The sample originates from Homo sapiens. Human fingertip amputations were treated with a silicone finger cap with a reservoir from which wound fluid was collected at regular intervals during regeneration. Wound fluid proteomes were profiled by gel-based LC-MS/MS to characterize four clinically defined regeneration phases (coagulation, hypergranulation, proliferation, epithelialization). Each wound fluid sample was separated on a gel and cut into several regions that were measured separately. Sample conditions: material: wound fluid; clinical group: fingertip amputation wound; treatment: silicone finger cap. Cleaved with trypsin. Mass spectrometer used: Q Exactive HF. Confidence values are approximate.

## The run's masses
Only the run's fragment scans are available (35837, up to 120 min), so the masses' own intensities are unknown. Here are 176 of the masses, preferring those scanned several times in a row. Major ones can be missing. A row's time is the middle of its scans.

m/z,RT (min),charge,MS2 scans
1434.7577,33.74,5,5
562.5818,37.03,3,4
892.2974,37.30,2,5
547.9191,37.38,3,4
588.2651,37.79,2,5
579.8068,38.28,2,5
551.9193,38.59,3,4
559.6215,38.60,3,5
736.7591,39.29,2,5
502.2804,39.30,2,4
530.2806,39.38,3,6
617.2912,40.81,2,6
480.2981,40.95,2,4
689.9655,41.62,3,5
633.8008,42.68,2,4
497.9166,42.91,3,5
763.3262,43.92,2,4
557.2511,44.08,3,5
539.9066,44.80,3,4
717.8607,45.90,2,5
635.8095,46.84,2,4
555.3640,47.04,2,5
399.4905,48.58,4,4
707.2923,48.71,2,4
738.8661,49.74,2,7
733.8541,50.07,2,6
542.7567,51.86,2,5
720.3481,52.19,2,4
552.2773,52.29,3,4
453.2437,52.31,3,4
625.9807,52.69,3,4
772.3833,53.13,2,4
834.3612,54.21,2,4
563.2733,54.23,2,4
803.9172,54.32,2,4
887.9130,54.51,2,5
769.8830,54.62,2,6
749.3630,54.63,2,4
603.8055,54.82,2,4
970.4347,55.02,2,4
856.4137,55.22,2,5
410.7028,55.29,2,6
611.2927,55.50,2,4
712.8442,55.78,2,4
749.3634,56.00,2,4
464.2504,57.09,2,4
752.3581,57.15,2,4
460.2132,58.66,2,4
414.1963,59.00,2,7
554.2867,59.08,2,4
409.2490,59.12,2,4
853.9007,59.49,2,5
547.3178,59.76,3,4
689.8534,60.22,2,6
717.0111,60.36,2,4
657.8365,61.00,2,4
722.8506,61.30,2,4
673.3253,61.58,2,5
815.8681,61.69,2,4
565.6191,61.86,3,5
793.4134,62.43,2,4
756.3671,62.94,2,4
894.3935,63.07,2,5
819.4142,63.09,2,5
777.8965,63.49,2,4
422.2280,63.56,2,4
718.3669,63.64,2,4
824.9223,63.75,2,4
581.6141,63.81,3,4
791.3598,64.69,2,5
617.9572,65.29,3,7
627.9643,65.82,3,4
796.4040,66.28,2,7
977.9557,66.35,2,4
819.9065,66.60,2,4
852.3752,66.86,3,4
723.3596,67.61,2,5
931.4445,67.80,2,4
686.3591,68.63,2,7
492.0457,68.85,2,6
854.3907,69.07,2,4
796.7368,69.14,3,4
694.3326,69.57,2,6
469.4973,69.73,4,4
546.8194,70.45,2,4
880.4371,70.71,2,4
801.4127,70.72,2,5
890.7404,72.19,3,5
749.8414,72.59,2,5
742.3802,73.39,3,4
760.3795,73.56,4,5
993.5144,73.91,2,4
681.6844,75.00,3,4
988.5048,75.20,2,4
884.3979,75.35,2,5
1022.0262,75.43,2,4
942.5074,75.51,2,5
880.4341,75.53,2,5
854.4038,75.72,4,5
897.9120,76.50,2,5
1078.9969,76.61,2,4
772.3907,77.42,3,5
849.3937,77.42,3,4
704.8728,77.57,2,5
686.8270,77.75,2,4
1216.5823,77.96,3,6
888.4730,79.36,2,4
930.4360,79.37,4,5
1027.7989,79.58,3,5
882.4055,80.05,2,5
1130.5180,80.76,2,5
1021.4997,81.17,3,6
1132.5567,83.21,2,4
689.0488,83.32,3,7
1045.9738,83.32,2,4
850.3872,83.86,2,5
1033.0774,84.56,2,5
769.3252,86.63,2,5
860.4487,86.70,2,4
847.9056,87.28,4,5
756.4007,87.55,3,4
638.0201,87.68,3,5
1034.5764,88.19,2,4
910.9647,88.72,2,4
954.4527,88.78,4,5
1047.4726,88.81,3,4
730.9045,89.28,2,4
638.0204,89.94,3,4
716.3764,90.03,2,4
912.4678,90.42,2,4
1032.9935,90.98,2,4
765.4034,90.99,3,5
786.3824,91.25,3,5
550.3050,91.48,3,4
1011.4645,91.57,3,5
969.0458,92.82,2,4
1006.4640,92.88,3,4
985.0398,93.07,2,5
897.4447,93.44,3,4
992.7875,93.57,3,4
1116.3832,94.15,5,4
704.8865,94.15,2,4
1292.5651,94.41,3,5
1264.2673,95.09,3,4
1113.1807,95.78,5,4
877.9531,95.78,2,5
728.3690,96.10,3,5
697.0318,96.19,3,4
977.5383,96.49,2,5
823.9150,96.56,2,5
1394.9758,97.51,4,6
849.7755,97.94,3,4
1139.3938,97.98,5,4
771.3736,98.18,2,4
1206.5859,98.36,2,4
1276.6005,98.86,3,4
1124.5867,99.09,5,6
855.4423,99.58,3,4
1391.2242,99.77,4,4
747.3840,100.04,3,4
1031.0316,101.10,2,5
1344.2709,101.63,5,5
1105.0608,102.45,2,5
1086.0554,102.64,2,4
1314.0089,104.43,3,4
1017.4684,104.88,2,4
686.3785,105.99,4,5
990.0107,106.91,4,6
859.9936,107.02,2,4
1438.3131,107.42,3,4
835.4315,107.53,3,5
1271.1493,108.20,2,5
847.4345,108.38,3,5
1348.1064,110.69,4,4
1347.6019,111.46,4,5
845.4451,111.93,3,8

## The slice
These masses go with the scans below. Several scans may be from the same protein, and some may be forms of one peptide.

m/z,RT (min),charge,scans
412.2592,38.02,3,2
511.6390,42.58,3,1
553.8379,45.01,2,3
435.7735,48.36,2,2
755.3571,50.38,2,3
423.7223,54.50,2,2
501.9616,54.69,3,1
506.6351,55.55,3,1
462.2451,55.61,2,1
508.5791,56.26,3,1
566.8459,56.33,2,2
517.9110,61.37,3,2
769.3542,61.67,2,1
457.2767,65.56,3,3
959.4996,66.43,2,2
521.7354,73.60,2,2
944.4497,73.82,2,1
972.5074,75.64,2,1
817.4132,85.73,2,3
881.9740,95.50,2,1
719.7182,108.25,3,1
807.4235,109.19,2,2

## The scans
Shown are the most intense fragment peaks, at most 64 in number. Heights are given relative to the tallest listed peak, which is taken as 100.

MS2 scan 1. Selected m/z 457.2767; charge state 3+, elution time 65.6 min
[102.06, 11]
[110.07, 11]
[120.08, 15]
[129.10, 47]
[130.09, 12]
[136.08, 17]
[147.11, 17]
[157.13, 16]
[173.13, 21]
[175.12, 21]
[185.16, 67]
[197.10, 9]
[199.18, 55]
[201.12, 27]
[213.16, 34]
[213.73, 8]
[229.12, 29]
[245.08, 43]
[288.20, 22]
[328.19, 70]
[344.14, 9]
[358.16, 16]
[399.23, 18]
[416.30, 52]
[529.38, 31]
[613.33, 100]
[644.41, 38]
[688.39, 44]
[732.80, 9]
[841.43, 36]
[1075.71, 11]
Fragment assignments: 175.12 y1, 288.20 y2, 416.30 y3, 529.38 y4, 644.41 y5, 399.23 b3, 613.33 b5, 841.43 b7, 328.19 VDI internal, 344.14 EVD internal, 102.06 Imm-E
Suggested sequence: RLEVDIDIKIR
Confidence: 0.99
Source protein: Fibrinogen alpha chain (FGA, P02671)

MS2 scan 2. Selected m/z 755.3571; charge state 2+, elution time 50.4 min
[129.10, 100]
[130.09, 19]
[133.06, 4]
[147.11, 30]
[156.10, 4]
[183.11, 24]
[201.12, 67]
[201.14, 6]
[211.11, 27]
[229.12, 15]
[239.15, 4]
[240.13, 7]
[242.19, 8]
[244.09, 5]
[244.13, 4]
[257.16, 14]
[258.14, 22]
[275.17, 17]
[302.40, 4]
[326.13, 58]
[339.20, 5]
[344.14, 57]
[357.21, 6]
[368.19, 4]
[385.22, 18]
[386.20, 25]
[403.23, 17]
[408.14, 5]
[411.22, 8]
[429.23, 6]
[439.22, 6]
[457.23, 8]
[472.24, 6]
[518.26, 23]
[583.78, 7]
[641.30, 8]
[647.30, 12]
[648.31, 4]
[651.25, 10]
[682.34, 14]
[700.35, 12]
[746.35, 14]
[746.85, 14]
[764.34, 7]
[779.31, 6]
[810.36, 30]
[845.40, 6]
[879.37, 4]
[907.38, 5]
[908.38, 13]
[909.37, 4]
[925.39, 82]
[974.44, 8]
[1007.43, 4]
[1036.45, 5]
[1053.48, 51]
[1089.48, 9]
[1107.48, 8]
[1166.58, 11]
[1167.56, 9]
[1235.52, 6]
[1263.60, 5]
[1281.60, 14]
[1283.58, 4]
Fragment assignments: 147.11 y1, 275.17 y2, 403.23 y3, 518.26 y4, 647.30 y5, 810.36 y6, 925.39 y7, 1053.48 y8, 1166.58 y9, 583.78 y9^2+, 1281.60 y10, 641.30 y10^2+, 229.12 b2, 344.14 b3, 457.23 b4, 700.35 b6, 1107.48 b9, 129.10 y1-H2O, 130.09 y1-NH3, 257.16 y2-H2O, 258.14 y2-NH3, 385.22 y3-H2O, 386.20 y3-NH3, 907.38 y7-H2O, 1036.45 y8-NH3, 211.11 b2-H2O, 326.13 b3-H2O, 439.22 b4-H2O, 682.34 b6-H2O, 845.40 b7-H2O, 974.44 b8-H2O, 1089.48 b9-H2O, 201.12 a2, 429.23 a4, 746.35 prec-H2O^2+, 746.85 prec-NH3^2+, 242.19 LK internal, 244.09 DQ internal, 244.13 KD internal, 357.21 DLK internal, 408.14 DYE internal, 472.24 DLKD internal
Suggested sequence: EVDLKDYEDQQK
Confidence: 0.99
Source protein: Fibrinogen alpha chain (FGA, P02671)

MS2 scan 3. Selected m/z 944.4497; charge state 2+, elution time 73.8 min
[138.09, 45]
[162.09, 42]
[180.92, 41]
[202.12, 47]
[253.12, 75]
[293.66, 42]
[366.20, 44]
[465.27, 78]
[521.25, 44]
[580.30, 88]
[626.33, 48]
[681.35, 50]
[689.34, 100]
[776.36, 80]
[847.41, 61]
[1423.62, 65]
Fragment assignments: 521.25 y4, 689.34 y6, 776.36 y7, 847.41 y8, 1423.62 y13, 253.12 b2, 366.20 b3, 465.27 b4, 580.30 b5, 681.35 b6
Suggested sequence: [Delta:H(2)C(2)]-PEIVDTC[Carbamidomethyl]SLASPASVC[Carbamidomethyl]R
Confidence: 0.90
Source protein: Leukotriene A-4 hydrolase (LTA4H, P09960)

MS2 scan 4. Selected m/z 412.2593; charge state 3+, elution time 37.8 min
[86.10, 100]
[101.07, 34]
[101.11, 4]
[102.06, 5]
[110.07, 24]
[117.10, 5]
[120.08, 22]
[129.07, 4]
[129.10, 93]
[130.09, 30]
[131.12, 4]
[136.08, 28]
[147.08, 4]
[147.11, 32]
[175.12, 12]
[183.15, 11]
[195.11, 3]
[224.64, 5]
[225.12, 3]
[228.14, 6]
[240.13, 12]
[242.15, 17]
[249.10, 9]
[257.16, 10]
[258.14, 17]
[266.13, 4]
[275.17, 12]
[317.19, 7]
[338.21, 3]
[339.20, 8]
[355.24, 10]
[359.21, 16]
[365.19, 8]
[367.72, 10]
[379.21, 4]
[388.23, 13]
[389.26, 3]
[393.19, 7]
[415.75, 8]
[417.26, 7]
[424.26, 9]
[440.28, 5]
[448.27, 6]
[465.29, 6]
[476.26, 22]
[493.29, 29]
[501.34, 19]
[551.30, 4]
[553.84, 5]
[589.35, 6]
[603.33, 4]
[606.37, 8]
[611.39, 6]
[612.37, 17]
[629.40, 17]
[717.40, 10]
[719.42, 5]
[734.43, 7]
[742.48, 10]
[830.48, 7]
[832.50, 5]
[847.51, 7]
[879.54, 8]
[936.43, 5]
Fragment assignments: 147.11 y1, 275.17 y2, 501.34 y4, 629.40 y5, 742.48 y6, 879.54 y7, 440.28 y7^2+, 553.84 y9^2+, 493.29 b4, 606.37 b5, 734.43 b6, 367.72 b6^2+, 847.51 b7, 424.26 b7^2+, 129.10 y1-H2O, 130.09 y1-NH3, 257.16 y2-H2O, 258.14 y2-NH3, 612.37 y5-NH3, 339.20 b3-NH3, 476.26 b4-NH3, 589.35 b5-NH3, 717.40 b6-NH3, 359.21 b6-NH3^2+, 830.48 b7-NH3, 415.75 b7-NH3^2+, 101.11 a1, 465.29 a4, 228.14 VQ internal, 242.15 IQ internal, 266.13 QH internal, 355.24 IQL internal, 365.19 VQH internal, 379.21 QHI internal, 86.10 Imm-L/I, 101.07 Imm-Q, 110.07 Imm-H
Suggested sequence: KVQHIQLLQK
Confidence: 0.99
Source protein: Fibrinogen alpha chain (FGA, P02671)

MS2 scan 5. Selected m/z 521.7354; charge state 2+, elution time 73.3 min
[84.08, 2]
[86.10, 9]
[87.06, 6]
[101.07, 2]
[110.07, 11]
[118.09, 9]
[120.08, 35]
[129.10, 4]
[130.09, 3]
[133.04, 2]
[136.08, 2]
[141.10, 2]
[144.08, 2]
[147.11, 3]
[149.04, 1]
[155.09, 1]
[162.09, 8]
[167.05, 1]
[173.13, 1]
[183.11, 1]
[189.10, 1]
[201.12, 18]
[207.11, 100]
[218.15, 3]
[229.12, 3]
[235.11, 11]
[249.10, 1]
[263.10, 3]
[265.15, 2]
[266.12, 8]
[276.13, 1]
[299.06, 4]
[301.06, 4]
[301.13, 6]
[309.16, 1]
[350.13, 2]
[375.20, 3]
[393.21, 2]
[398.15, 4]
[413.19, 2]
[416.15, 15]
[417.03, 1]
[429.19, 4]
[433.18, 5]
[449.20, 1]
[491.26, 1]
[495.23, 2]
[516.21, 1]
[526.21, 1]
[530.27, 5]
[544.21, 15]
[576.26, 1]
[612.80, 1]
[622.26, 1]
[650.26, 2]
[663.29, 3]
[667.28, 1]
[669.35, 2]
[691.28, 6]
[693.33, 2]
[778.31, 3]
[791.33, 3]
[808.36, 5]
Fragment assignments: 118.09 y1, 265.15 y2, 393.21 y3, 530.27 y4, 693.33 y5, 808.36 y6, 235.11 b2, 350.13 b3, 650.26 b5, 778.31 b6, 791.33 y6-NH3, 207.11 a2, 622.26 a5, 263.10 FD internal, 266.12 HQ internal, 276.13 QF internal, 301.13 YH internal, 413.19 HQF internal, 416.15 DYH internal, 429.19 YHQ internal, 544.21 DYHQ internal, 101.07 Imm-Q, 110.07 Imm-H, 120.08 Imm-F, 136.08 Imm-Y
Suggested sequence: SFDYHQFV
Confidence: 0.99
Source protein: Apolipoprotein B-100 (APOB, P04114)

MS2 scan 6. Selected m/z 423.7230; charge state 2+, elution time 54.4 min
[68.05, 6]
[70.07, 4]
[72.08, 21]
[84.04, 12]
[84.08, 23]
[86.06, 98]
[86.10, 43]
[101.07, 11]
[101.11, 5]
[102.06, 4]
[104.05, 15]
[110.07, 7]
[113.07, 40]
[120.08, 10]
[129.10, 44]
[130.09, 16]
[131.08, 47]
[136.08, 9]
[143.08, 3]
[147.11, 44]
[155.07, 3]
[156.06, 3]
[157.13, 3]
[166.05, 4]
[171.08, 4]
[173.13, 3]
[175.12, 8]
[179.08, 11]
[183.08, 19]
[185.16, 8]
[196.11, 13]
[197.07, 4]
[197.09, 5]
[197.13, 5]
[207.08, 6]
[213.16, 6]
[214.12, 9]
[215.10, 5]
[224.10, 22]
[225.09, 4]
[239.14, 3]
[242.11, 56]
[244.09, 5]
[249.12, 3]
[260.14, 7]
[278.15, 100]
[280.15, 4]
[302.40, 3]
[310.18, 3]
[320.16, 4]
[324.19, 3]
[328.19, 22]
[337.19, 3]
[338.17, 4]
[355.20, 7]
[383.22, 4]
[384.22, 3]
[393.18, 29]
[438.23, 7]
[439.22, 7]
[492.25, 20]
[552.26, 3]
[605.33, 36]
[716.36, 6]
Fragment assignments: 147.11 y1, 278.15 y2, 393.18 y3, 492.25 y4, 605.33 y5, 242.11 b2, 355.20 b3, 129.10 y1-H2O, 130.09 y1-NH3, 260.14 y2-H2O, 716.36 y6-NH3, 224.10 b2-H2O, 225.09 b2-NH3, 337.19 b3-H2O, 338.17 b3-NH3, 552.26 b5-NH3, 86.06 a1, 214.12 a2, 185.16 LV-CO internal, 213.16 LV internal, 215.10 VD internal, 328.19 LVD internal, 72.08 Imm-V, 84.04 Imm-Q-NH3, 84.08 Imm-K-NH3, 86.10 Imm-L/I, 101.07 Imm-Q, 101.11 Imm-K, 104.05 Imm-M
Suggested sequence: [Acetyl]-AQLVDMK
Confidence: 0.80
Source protein: Fibrinogen alpha chain (FGA, P02671), if the peptide is right

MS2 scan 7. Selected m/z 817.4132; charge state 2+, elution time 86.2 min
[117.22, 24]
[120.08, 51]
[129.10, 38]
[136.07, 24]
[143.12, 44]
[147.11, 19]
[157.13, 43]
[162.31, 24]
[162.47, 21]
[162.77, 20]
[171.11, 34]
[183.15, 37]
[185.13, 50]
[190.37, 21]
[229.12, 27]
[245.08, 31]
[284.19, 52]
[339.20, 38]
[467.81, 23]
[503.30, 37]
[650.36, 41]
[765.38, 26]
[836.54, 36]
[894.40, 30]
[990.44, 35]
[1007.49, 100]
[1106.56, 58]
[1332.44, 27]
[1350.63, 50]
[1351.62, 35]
Fragment assignments: 503.30 y4, 650.36 y5, 765.38 y6, 1007.49 y8, 1106.56 y9, 1350.63 y11, 171.11 b2, 284.19 b3, 143.12 a2, 229.12 ID internal, 245.08 DE internal, 120.08 Imm-F
Suggested sequence: GLIDEVNQDFTNRI
Confidence: 0.99
Source protein: Fibrinogen alpha chain (FGA, P02671)

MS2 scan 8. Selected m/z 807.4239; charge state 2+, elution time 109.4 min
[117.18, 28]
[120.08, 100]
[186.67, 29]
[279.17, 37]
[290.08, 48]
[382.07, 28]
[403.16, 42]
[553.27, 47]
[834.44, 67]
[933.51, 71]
Fragment assignments: 279.17 y2, 553.27 b5, 834.44 b8, 933.51 b9, 290.08 C[Carbamidomethyl]E internal, 403.16 LC[Carbamidomethyl]E internal, 120.08 Imm-F
Suggested sequence: HSITNPLAVLC[Carbamidomethyl]EFI
Confidence: 0.90
Source protein: Apolipoprotein B-100 (APOB, P04114)

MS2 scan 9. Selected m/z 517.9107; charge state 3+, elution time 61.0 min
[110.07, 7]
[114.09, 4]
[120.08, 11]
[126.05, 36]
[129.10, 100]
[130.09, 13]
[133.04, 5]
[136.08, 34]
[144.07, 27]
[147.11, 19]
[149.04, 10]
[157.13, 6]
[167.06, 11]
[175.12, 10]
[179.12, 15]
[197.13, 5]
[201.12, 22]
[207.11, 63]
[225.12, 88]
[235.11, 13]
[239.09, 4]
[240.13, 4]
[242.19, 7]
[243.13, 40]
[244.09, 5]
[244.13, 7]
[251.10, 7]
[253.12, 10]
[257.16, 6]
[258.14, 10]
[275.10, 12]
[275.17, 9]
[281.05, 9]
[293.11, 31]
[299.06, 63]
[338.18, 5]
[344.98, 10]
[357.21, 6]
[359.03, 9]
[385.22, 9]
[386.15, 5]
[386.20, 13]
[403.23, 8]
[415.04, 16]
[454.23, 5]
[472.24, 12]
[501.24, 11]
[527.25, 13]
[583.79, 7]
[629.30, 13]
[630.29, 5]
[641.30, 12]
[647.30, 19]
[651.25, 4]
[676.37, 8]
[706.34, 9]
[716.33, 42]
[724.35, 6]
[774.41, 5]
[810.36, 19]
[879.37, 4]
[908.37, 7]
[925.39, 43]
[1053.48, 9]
Relative to scan 2, this peptide measures about 42.01 Da heavier. Shared peaks include that scan's y2, y3, y5, y6, y7, y8, y9^2+ and y10^2+. Shifted by that mass: that scan's b3 to 386.15.
Fragment assignments: 147.11 y1, 275.17 y2, 403.23 y3, 647.30 y5, 810.36 y6, 925.39 y7, 1053.48 y8, 527.25 y8^2+, 583.79 y9^2+, 641.30 y10^2+, 386.15 b3, 129.10 y1-H2O, 130.09 y1-NH3, 257.16 y2-H2O, 258.14 y2-NH3, 385.22 y3-H2O, 386.20 y3-NH3, 908.37 y7-NH3, 253.12 b2-H2O, 724.35 b6-H2O, 144.07 a1, 243.13 a2, 357.21 DLK internal, 472.24 DLKD internal, 136.08 Imm-Y
Suggested sequence: [Acetyl]-EVDLKDYEDQQK
Confidence: 0.85
Source protein: Fibrinogen alpha chain (FGA, P02671)

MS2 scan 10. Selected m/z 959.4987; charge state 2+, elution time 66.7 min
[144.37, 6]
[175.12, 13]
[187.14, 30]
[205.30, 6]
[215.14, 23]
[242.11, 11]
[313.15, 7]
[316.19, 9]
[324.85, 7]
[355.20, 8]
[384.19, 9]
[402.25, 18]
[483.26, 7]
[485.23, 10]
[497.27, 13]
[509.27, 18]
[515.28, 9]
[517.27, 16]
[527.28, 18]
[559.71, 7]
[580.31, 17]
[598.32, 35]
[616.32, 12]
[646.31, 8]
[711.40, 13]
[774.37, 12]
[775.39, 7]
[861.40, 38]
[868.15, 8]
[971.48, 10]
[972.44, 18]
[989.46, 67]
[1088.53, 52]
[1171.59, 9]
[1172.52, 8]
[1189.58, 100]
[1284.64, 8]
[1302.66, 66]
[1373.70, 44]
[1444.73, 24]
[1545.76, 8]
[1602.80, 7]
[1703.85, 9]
Fragment assignments: 175.12 y1, 402.25 y3, 517.27 y4, 646.31 y5, 774.37 y6, 861.40 y7, 989.46 y8, 1088.53 y9, 1189.58 y10, 1302.66 y11, 1373.70 y12, 1444.73 y13, 1545.76 y14, 1602.80 y15, 1703.85 y16, 215.14 b2, 316.19 b3, 616.32 b7, 972.44 y8-NH3, 1284.64 y11-H2O, 355.20 b4-H2O, 527.28 b6-H2O, 598.32 b7-H2O, 711.40 b8-H2O, 187.14 a2
Suggested sequence: TLTGTAALTVQSQEDNLR
Confidence: 0.99
Source protein: Leukotriene A-4 hydrolase (LTA4H, P09960)

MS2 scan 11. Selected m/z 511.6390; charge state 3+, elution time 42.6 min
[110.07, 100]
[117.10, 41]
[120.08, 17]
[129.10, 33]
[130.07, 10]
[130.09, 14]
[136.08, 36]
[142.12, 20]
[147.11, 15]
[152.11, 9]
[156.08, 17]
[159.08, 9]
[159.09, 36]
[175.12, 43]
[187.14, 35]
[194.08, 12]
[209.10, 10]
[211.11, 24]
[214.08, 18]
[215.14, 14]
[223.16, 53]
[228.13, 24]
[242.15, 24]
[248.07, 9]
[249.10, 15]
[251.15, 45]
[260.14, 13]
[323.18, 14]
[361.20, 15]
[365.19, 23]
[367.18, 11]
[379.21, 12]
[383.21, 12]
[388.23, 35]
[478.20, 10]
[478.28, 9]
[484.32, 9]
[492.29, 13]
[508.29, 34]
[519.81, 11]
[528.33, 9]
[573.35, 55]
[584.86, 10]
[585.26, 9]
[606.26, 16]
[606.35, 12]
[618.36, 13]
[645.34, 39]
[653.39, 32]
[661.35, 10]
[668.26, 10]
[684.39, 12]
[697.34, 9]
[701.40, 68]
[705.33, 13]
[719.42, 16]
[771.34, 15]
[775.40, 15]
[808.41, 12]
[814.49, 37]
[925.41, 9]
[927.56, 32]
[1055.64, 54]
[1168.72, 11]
Fragment assignments: 175.12 y1, 388.23 y3, 573.35 y4, 701.40 y5, 814.49 y6, 927.56 y7, 1055.64 y8, 1168.72 y9, 584.86 y9^2+, 653.39 y10^2+, 228.13 b2, 365.19 b3, 478.28 b4, 719.42 b6, 684.39 y5-NH3, 519.81 y8-NH3^2+, 211.11 b2-NH3, 223.16 HI-CO internal, 242.15 IQ internal, 251.15 HI internal, 379.21 QHI internal, 492.29 HIQL internal, 110.07 Imm-H
Suggested sequence: VQHIQLLQK[Carbamidomethyl]NVR
Confidence: 0.75
Source protein: Fibrinogen alpha chain (FGA, P02671), if the peptide is right

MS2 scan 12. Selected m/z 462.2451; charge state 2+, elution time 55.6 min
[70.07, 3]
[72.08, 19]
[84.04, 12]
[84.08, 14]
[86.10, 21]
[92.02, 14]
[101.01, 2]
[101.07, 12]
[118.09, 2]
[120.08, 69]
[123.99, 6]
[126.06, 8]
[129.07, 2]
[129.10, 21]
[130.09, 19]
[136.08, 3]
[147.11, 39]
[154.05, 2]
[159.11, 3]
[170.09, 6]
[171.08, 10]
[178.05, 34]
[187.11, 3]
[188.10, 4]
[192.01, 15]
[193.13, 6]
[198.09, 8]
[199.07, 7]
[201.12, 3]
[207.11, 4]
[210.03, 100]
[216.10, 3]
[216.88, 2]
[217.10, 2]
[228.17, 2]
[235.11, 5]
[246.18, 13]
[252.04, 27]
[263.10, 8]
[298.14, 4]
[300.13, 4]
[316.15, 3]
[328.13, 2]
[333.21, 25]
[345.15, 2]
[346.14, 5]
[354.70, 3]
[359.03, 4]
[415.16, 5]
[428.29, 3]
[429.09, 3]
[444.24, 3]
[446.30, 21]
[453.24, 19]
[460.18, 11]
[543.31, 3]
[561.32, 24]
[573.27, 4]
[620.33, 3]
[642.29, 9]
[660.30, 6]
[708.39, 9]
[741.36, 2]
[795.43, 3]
Fragment assignments: 147.11 y1, 246.18 y2, 333.21 y3, 446.30 y4, 561.32 y5, 708.39 y6, 354.70 y6^2+, 795.43 y7, 216.10 b2, 129.10 y1-H2O, 130.09 y1-NH3, 228.17 y2-H2O, 428.29 y4-H2O, 543.31 y5-H2O, 198.09 b2-H2O, 199.07 b2-NH3, 345.15 b3-H2O, 346.14 b3-NH3, 460.18 b4-H2O, 573.27 b5-H2O, 660.30 b6-H2O, 101.07 a1, 188.10 a2, 453.24 prec-H2O^2+, 159.11 SV-CO internal, 187.11 SV internal, 201.12 LS internal, 207.11 SF-CO internal, 217.10 SF-H2O internal, 235.11 SF internal, 263.10 FD internal, 298.14 DLS-H2O internal, 316.15 DLS internal, 72.08 Imm-V, 84.04 Imm-Q-NH3, 84.08 Imm-K-NH3, 86.10 Imm-L/I, 120.08 Imm-F
Suggested sequence: QSFDLSVK
Confidence: 0.99
Source protein: Apolipoprotein B-100 (APOB, P04114)

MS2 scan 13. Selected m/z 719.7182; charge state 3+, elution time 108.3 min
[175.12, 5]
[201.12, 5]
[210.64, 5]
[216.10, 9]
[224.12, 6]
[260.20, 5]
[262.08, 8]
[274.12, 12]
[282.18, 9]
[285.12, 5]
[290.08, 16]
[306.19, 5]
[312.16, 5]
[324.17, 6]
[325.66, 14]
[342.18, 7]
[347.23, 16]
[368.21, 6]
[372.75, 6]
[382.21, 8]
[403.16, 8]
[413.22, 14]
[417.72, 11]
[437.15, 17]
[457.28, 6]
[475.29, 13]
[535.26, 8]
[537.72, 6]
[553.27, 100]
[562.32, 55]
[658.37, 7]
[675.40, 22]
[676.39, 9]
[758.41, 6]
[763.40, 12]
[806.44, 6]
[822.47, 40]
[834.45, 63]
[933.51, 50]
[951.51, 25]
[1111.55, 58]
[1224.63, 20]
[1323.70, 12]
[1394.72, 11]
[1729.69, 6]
Compared with scan 8, the neutral mass is about 543.30 Da heavier. Shared peaks include that scan's b5, b8 and b9. Moved by the same mass: scan 8's y2 to 822.47 (y7 here).
Fragment assignments: 260.20 y2, 347.23 y3, 475.29 y4, 562.32 y5, 675.40 y6, 822.47 y7, 951.51 y8, 1111.55 y9, 1224.63 y10, 1323.70 y11, 1394.72 y12, 553.27 b5, 325.66 b6^2+, 763.40 b7, 382.21 b7^2+, 834.45 b8, 417.72 b8^2+, 933.51 b9, 457.28 y4-H2O, 658.37 y6-NH3, 535.26 b5-H2O, 201.12 SI internal, 216.10 TN internal, 262.08 C[Carbamidomethyl]E-CO internal, 274.12 LC[Carbamidomethyl] internal, 282.18 PLA internal, 290.08 C[Carbamidomethyl]E internal, 403.16 LC[Carbamidomethyl]E internal, 437.15 C[Carbamidomethyl]EF internal
Suggested sequence: HSITNPLAVLC[Carbamidomethyl]EFISQSIK
Confidence: 0.99
Source protein: Apolipoprotein B-100 (APOB, P04114)

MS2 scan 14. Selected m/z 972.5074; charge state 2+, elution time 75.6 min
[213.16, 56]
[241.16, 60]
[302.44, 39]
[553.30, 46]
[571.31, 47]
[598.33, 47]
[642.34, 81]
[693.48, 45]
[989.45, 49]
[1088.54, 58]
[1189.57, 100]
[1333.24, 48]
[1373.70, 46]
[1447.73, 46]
Fragment assignments: 989.45 y8, 1088.54 y9, 1189.57 y10, 1373.70 y12, 241.16 b2, 571.31 b6, 642.34 b7, 553.30 b6-H2O, 213.16 a2
Suggested sequence: [Delta:H(2)C(2)]-TLTGTAALTVQSQEDNLR
Confidence: 0.40
Source protein: Leukotriene A-4 hydrolase (LTA4H, P09960), if the peptide is right

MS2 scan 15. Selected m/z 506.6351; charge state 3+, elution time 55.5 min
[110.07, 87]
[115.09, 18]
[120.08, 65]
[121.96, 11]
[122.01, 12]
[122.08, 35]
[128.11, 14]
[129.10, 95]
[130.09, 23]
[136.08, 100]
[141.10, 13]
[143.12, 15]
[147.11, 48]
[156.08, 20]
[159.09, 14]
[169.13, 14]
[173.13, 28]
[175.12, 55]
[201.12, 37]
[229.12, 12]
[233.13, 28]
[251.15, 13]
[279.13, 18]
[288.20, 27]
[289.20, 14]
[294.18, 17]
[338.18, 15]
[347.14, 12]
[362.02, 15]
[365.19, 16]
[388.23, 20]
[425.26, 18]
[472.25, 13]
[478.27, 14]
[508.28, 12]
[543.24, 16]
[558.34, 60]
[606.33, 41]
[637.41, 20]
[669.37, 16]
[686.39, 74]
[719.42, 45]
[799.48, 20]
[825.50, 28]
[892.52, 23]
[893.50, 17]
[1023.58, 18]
Fragment assignments: 175.12 y1, 388.23 y3, 686.39 y5, 799.48 y6, 365.19 b3, 478.27 b4, 606.33 b5, 719.42 b6, 669.37 y5-NH3, 110.07 Imm-H, 143.12 Imm-K(ac)
Suggested sequence: VQHIQLLQK[Acetyl]NVR
Confidence: 0.90
Source protein: Fibrinogen alpha chain (FGA, P02671)

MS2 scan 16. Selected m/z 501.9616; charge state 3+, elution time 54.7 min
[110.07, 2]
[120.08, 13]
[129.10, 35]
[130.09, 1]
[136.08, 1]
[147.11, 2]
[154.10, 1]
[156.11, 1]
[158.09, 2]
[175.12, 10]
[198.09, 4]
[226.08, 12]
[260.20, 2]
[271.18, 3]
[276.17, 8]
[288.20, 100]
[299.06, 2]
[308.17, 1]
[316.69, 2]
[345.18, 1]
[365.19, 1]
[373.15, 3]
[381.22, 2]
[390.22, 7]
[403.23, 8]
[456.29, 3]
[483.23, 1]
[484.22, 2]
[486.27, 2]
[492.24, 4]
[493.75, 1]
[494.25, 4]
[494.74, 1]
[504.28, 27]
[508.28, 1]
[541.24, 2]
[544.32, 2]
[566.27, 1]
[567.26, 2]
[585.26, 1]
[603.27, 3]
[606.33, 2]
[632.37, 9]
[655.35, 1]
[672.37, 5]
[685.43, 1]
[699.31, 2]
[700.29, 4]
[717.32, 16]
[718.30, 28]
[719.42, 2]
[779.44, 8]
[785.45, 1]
Fragment assignments: 175.12 y1, 544.32 y4, 672.37 y5, 785.45 y6, 365.19 b3, 606.33 b5, 719.42 b6, 158.09 y1-NH3, 655.35 y5-NH3, 110.07 Imm-H
Suggested sequence: VQHIQLLQK[Formyl]NVR
Confidence: 0.40
Source protein: Fibrinogen alpha chain (FGA, P02671), if the peptide is right

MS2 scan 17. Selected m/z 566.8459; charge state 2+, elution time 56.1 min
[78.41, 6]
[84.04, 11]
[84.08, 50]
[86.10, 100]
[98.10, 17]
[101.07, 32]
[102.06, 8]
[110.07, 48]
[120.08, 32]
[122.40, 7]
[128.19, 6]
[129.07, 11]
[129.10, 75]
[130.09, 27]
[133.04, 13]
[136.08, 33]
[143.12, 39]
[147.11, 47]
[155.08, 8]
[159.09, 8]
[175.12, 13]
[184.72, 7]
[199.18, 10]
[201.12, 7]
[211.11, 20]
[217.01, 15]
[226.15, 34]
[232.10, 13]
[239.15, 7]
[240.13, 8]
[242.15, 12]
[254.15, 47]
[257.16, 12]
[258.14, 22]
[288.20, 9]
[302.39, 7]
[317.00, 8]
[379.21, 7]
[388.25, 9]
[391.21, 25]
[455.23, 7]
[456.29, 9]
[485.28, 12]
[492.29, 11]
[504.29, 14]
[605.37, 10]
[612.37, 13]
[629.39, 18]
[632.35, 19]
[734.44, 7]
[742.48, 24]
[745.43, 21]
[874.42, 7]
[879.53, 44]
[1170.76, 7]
Against scan 4, the neutral mass is about 102.08 Da lighter. The peaks in common include that scan's y1, y5, y6 and y7. Shifted by that mass: that scan's b4 to 391.21 (b3 here), b5 to 504.29 (b4 here), b6 to 632.35 (b5 here), b7 to 745.43 (b6 here).
Fragment assignments: 147.11 y1, 388.25 y3, 629.39 y5, 742.48 y6, 879.53 y7, 254.15 b2, 391.21 b3, 504.29 b4, 632.35 b5, 745.43 b6, 129.10 y1-H2O, 130.09 y1-NH3, 257.16 y2-H2O, 258.14 y2-NH3, 612.37 y5-NH3, 485.28 b8-NH3^2+, 98.10 a1, 226.15 a2, 242.15 IQ internal, 379.21 QHI internal, 492.29 HIQL internal, 84.04 Imm-Q-NH3, 84.08 Imm-K-NH3, 86.10 Imm-L/I, 101.07 Imm-Q, 110.07 Imm-H
Suggested sequence: [Delta:H(2)C(2)]-VQHIQLLQK
Confidence: 0.85
Source protein: Fibrinogen alpha chain (FGA, P02671)

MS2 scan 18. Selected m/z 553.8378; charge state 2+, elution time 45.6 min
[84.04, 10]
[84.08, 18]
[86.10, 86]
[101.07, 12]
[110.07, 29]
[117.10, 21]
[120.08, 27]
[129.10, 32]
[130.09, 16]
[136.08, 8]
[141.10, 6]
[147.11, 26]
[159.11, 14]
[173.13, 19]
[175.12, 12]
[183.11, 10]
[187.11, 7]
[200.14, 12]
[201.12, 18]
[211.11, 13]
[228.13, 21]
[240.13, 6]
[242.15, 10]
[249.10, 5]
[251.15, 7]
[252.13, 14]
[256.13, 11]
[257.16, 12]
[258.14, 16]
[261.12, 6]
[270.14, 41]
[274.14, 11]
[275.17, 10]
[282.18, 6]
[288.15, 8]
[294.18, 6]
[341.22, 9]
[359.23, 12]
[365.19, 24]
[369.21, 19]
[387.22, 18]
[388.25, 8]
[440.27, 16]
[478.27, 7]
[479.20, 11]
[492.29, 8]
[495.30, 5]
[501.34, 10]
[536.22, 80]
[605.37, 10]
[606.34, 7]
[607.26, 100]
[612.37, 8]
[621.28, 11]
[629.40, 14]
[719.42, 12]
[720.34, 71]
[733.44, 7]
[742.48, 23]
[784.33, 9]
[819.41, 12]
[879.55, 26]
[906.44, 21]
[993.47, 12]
Relative to scan 17, this peptide measures about 26.02 Da lighter. Recurring here: scan 17's y1, y3, y5, y6 and y7. Moved by the same mass: scan 17's b2 to 228.13, b3 to 365.19, b4 to 478.27, b6 to 719.42.
Fragment assignments: 147.11 y1, 275.17 y2, 388.25 y3, 501.34 y4, 629.40 y5, 742.48 y6, 879.55 y7, 440.27 y7^2+, 228.13 b2, 365.19 b3, 478.27 b4, 719.42 b6, 129.10 y1-H2O, 130.09 y1-NH3, 257.16 y2-H2O, 258.14 y2-NH3, 612.37 y5-NH3, 211.11 b2-NH3, 200.14 a2, 492.29 HIQL internal, 84.04 Imm-Q-NH3, 84.08 Imm-K-NH3, 86.10 Imm-L/I, 101.07 Imm-Q, 110.07 Imm-H
Suggested sequence: VQHIQLLQK
Confidence: 0.99
Source protein: Fibrinogen alpha chain (FGA, P02671)
Another precursor seems to contribute: ISSVLAGGSC[Carbamidomethyl]R, 2+, precursor 553.79. Ions: 175.12 y1, 201.12 b2, 288.15 b3, 387.22 b4, 479.20 y4, 536.22 y5, 607.26 y6, 720.34 y7, 819.41 y8, 906.44 y9, 993.47 y10

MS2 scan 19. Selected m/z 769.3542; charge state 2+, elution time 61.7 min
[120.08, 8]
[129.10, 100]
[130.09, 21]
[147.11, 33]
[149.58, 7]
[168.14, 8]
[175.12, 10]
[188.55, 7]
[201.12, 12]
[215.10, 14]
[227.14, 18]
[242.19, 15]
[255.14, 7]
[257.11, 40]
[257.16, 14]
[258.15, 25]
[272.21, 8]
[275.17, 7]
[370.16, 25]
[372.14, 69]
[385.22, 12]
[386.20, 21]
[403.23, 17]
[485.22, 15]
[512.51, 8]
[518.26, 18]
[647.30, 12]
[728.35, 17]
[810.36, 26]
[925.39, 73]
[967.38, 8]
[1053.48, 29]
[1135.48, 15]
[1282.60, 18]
Compared with scan 2, the neutral mass is about 27.99 Da heavier. Recurring here: that scan's y1, y2, y3, y4, y5, y6, y7 and y8. Moved by the same mass: scan 2's b2 to 257.11, b3 to 372.14, b4 to 485.22, b6 to 728.35, b9 to 1135.48.
Fragment assignments: 147.11 y1, 275.17 y2, 403.23 y3, 518.26 y4, 647.30 y5, 810.36 y6, 925.39 y7, 1053.48 y8, 257.11 b2, 372.14 b3, 485.22 b4, 728.35 b6, 1135.48 b9, 129.10 y1-H2O, 130.09 y1-NH3, 257.16 y2-H2O, 258.15 y2-NH3, 385.22 y3-H2O, 386.20 y3-NH3, 215.10 VD internal, 242.19 LK internal
Suggested sequence: [Formyl]-EVDLKDYEDQQK
Confidence: 0.90
Source protein: Fibrinogen alpha chain (FGA, P02671)

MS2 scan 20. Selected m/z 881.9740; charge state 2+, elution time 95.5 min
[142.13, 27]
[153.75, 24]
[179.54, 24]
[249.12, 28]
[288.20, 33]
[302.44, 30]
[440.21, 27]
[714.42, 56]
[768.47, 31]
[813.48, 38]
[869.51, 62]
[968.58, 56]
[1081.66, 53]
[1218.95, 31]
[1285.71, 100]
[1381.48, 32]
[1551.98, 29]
Fragment assignments: 288.20 y2, 714.42 y6, 813.48 y7, 1285.71 y11, 249.12 b2
Suggested sequence: TFQTPDFIVPLTDLR
Confidence: 0.90
Source protein: Apolipoprotein B-100 (APOB, P04114)

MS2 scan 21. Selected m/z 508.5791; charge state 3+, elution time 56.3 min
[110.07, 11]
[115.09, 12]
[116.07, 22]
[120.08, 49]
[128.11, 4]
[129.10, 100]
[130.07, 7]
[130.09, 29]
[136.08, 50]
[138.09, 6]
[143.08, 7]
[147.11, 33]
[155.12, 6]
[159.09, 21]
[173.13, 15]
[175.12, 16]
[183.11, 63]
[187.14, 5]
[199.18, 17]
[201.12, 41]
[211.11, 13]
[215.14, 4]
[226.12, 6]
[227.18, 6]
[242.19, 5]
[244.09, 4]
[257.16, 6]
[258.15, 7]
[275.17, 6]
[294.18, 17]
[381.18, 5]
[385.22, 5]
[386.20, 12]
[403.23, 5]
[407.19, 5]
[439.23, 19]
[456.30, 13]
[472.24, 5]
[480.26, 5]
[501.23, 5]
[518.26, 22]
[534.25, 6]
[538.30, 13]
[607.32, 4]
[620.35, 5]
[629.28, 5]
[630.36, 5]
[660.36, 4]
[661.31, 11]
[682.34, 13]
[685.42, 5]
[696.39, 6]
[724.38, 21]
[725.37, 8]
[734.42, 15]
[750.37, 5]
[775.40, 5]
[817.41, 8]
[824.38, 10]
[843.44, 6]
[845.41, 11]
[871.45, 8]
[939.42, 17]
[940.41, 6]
Against scan 2, the neutral mass is about 14.02 Da heavier. Shared peaks include that scan's y1, y2, y3 and y4. Shifted by that mass: that scan's y5 to 661.31, y6 to 824.38, y7 to 939.42.
Fragment assignments: 147.11 y1, 275.17 y2, 138.09 y2^2+, 403.23 y3, 518.26 y4, 661.31 y5, 824.38 y6, 939.42 y7, 534.25 y8^2+, 129.10 y1-H2O, 130.09 y1-NH3, 257.16 y2-H2O, 258.15 y2-NH3, 385.22 y3-H2O, 386.20 y3-NH3, 501.23 y4-NH3, 211.11 b2-H2O, 439.23 b4-H2O, 682.34 b6-H2O, 845.41 b7-H2O, 201.12 a2, 407.19 KDY internal, 472.24 DLKD internal, 136.08 Imm-Y
Suggested sequence: EVDLKDYE[Methyl]DQQK
Confidence: 0.90
Source protein: Fibrinogen alpha chain (FGA, P02671)

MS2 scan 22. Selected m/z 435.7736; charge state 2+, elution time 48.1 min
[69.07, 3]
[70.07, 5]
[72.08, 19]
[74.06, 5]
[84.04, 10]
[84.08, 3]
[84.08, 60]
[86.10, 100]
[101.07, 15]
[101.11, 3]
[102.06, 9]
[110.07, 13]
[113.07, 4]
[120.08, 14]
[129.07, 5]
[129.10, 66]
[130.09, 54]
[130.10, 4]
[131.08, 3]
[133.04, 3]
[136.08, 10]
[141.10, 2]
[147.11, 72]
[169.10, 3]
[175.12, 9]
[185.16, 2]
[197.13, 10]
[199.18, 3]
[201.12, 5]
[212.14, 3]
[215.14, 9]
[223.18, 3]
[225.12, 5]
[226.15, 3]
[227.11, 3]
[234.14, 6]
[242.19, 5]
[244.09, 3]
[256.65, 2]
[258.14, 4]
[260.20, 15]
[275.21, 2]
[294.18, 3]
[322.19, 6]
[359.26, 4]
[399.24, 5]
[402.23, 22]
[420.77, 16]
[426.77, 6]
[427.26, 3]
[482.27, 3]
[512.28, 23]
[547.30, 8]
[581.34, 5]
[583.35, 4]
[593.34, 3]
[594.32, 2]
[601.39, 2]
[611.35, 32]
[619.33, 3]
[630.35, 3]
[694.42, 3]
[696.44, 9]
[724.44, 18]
Fragment assignments: 147.11 y1, 260.20 y2, 359.26 y3, 601.39 y5, 512.28 b4, 256.65 b4^2+, 611.35 b5, 724.44 b6, 129.10 y1-H2O, 130.09 y1-NH3, 242.19 y2-H2O, 593.34 b5-H2O, 594.32 b5-NH3, 583.35 a5, 696.44 a6, 426.77 prec-H2O^2+, 427.26 prec-NH3^2+, 399.24 RIE internal, 72.08 Imm-V, 84.04 Imm-E-H2O, 84.08 Imm-K-NH3, 86.10 Imm-L/I, 101.11 Imm-K, 102.06 Imm-E, 130.10 y1-H2O M+1
Suggested sequence: [Delta:H(2)C(2)]-SRIEVLK
Confidence: 0.70
Source protein: Fibrinogen alpha chain (FGA, P02671), if the peptide is right

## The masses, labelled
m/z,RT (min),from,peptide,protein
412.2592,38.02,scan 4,KVQHIQLLQK,FGA
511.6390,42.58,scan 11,VQHIQLLQK[Carbamidomethyl]NVR (uncertain),"FGA, if the peptide is right"
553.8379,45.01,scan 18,VQHIQLLQK,FGA
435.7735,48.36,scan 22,[Delta:H(2)C(2)]-SRIEVLK (uncertain),"FGA, if the peptide is right"
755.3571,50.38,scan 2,EVDLKDYEDQQK,FGA
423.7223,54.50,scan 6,[Acetyl]-AQLVDMK (uncertain),"FGA, if the peptide is right"
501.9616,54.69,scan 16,VQHIQLLQK[Formyl]NVR (only a guess),"FGA, if the peptide is right"
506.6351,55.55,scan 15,VQHIQLLQK[Acetyl]NVR,FGA
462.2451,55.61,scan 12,QSFDLSVK,APOB
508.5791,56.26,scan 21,EVDLKDYE[Methyl]DQQK,FGA
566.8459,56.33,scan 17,[Delta:H(2)C(2)]-VQHIQLLQK,FGA
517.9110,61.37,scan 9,[Acetyl]-EVDLKDYEDQQK,FGA
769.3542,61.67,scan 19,[Formyl]-EVDLKDYEDQQK,FGA
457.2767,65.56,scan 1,RLEVDIDIKIR,FGA
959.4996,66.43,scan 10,TLTGTAALTVQSQEDNLR,LTA4H
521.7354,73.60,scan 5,SFDYHQFV,APOB
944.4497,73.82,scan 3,[Delta:H(2)C(2)]-PEIVDTC[Carbamidomethyl]SLASPASVC[Carbamidomethyl]R,LTA4H
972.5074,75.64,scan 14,[Delta:H(2)C(2)]-TLTGTAALTVQSQEDNLR (only a guess),"LTA4H, if the peptide is right"
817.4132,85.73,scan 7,GLIDEVNQDFTNRI,FGA
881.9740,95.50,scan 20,TFQTPDFIVPLTDLR,APOB
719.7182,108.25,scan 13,HSITNPLAVLC[Carbamidomethyl]EFISQSIK,APOB
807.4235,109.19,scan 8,HSITNPLAVLC[Carbamidomethyl]EFI,APOB

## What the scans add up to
- Scans 1, 2, 4, 7, 9, 15, 17, 18, 19 and 21: 6 peptides of Fibrinogen alpha chain (FGA, P02671). These scans cover residues 72-85, 148-160, 168-178 and 191-202 of its 866 residues. Scans 6, 11, 16 and 22 may belong here too.
- Scans 3 and 10: 2 peptides of Leukotriene A-4 hydrolase (LTA4H, P09960). These scans cover residues 2-18 and 34-51 of its 611 residues. Scan 14 may belong here too.
- Scans 5, 8, 12, 13 and 20: 5 peptides of Apolipoprotein B-100 (APOB, P04114). These scans cover residues 2429-2436, 2611-2625, 3167-3174 and 3184-3202 of its 4563 residues.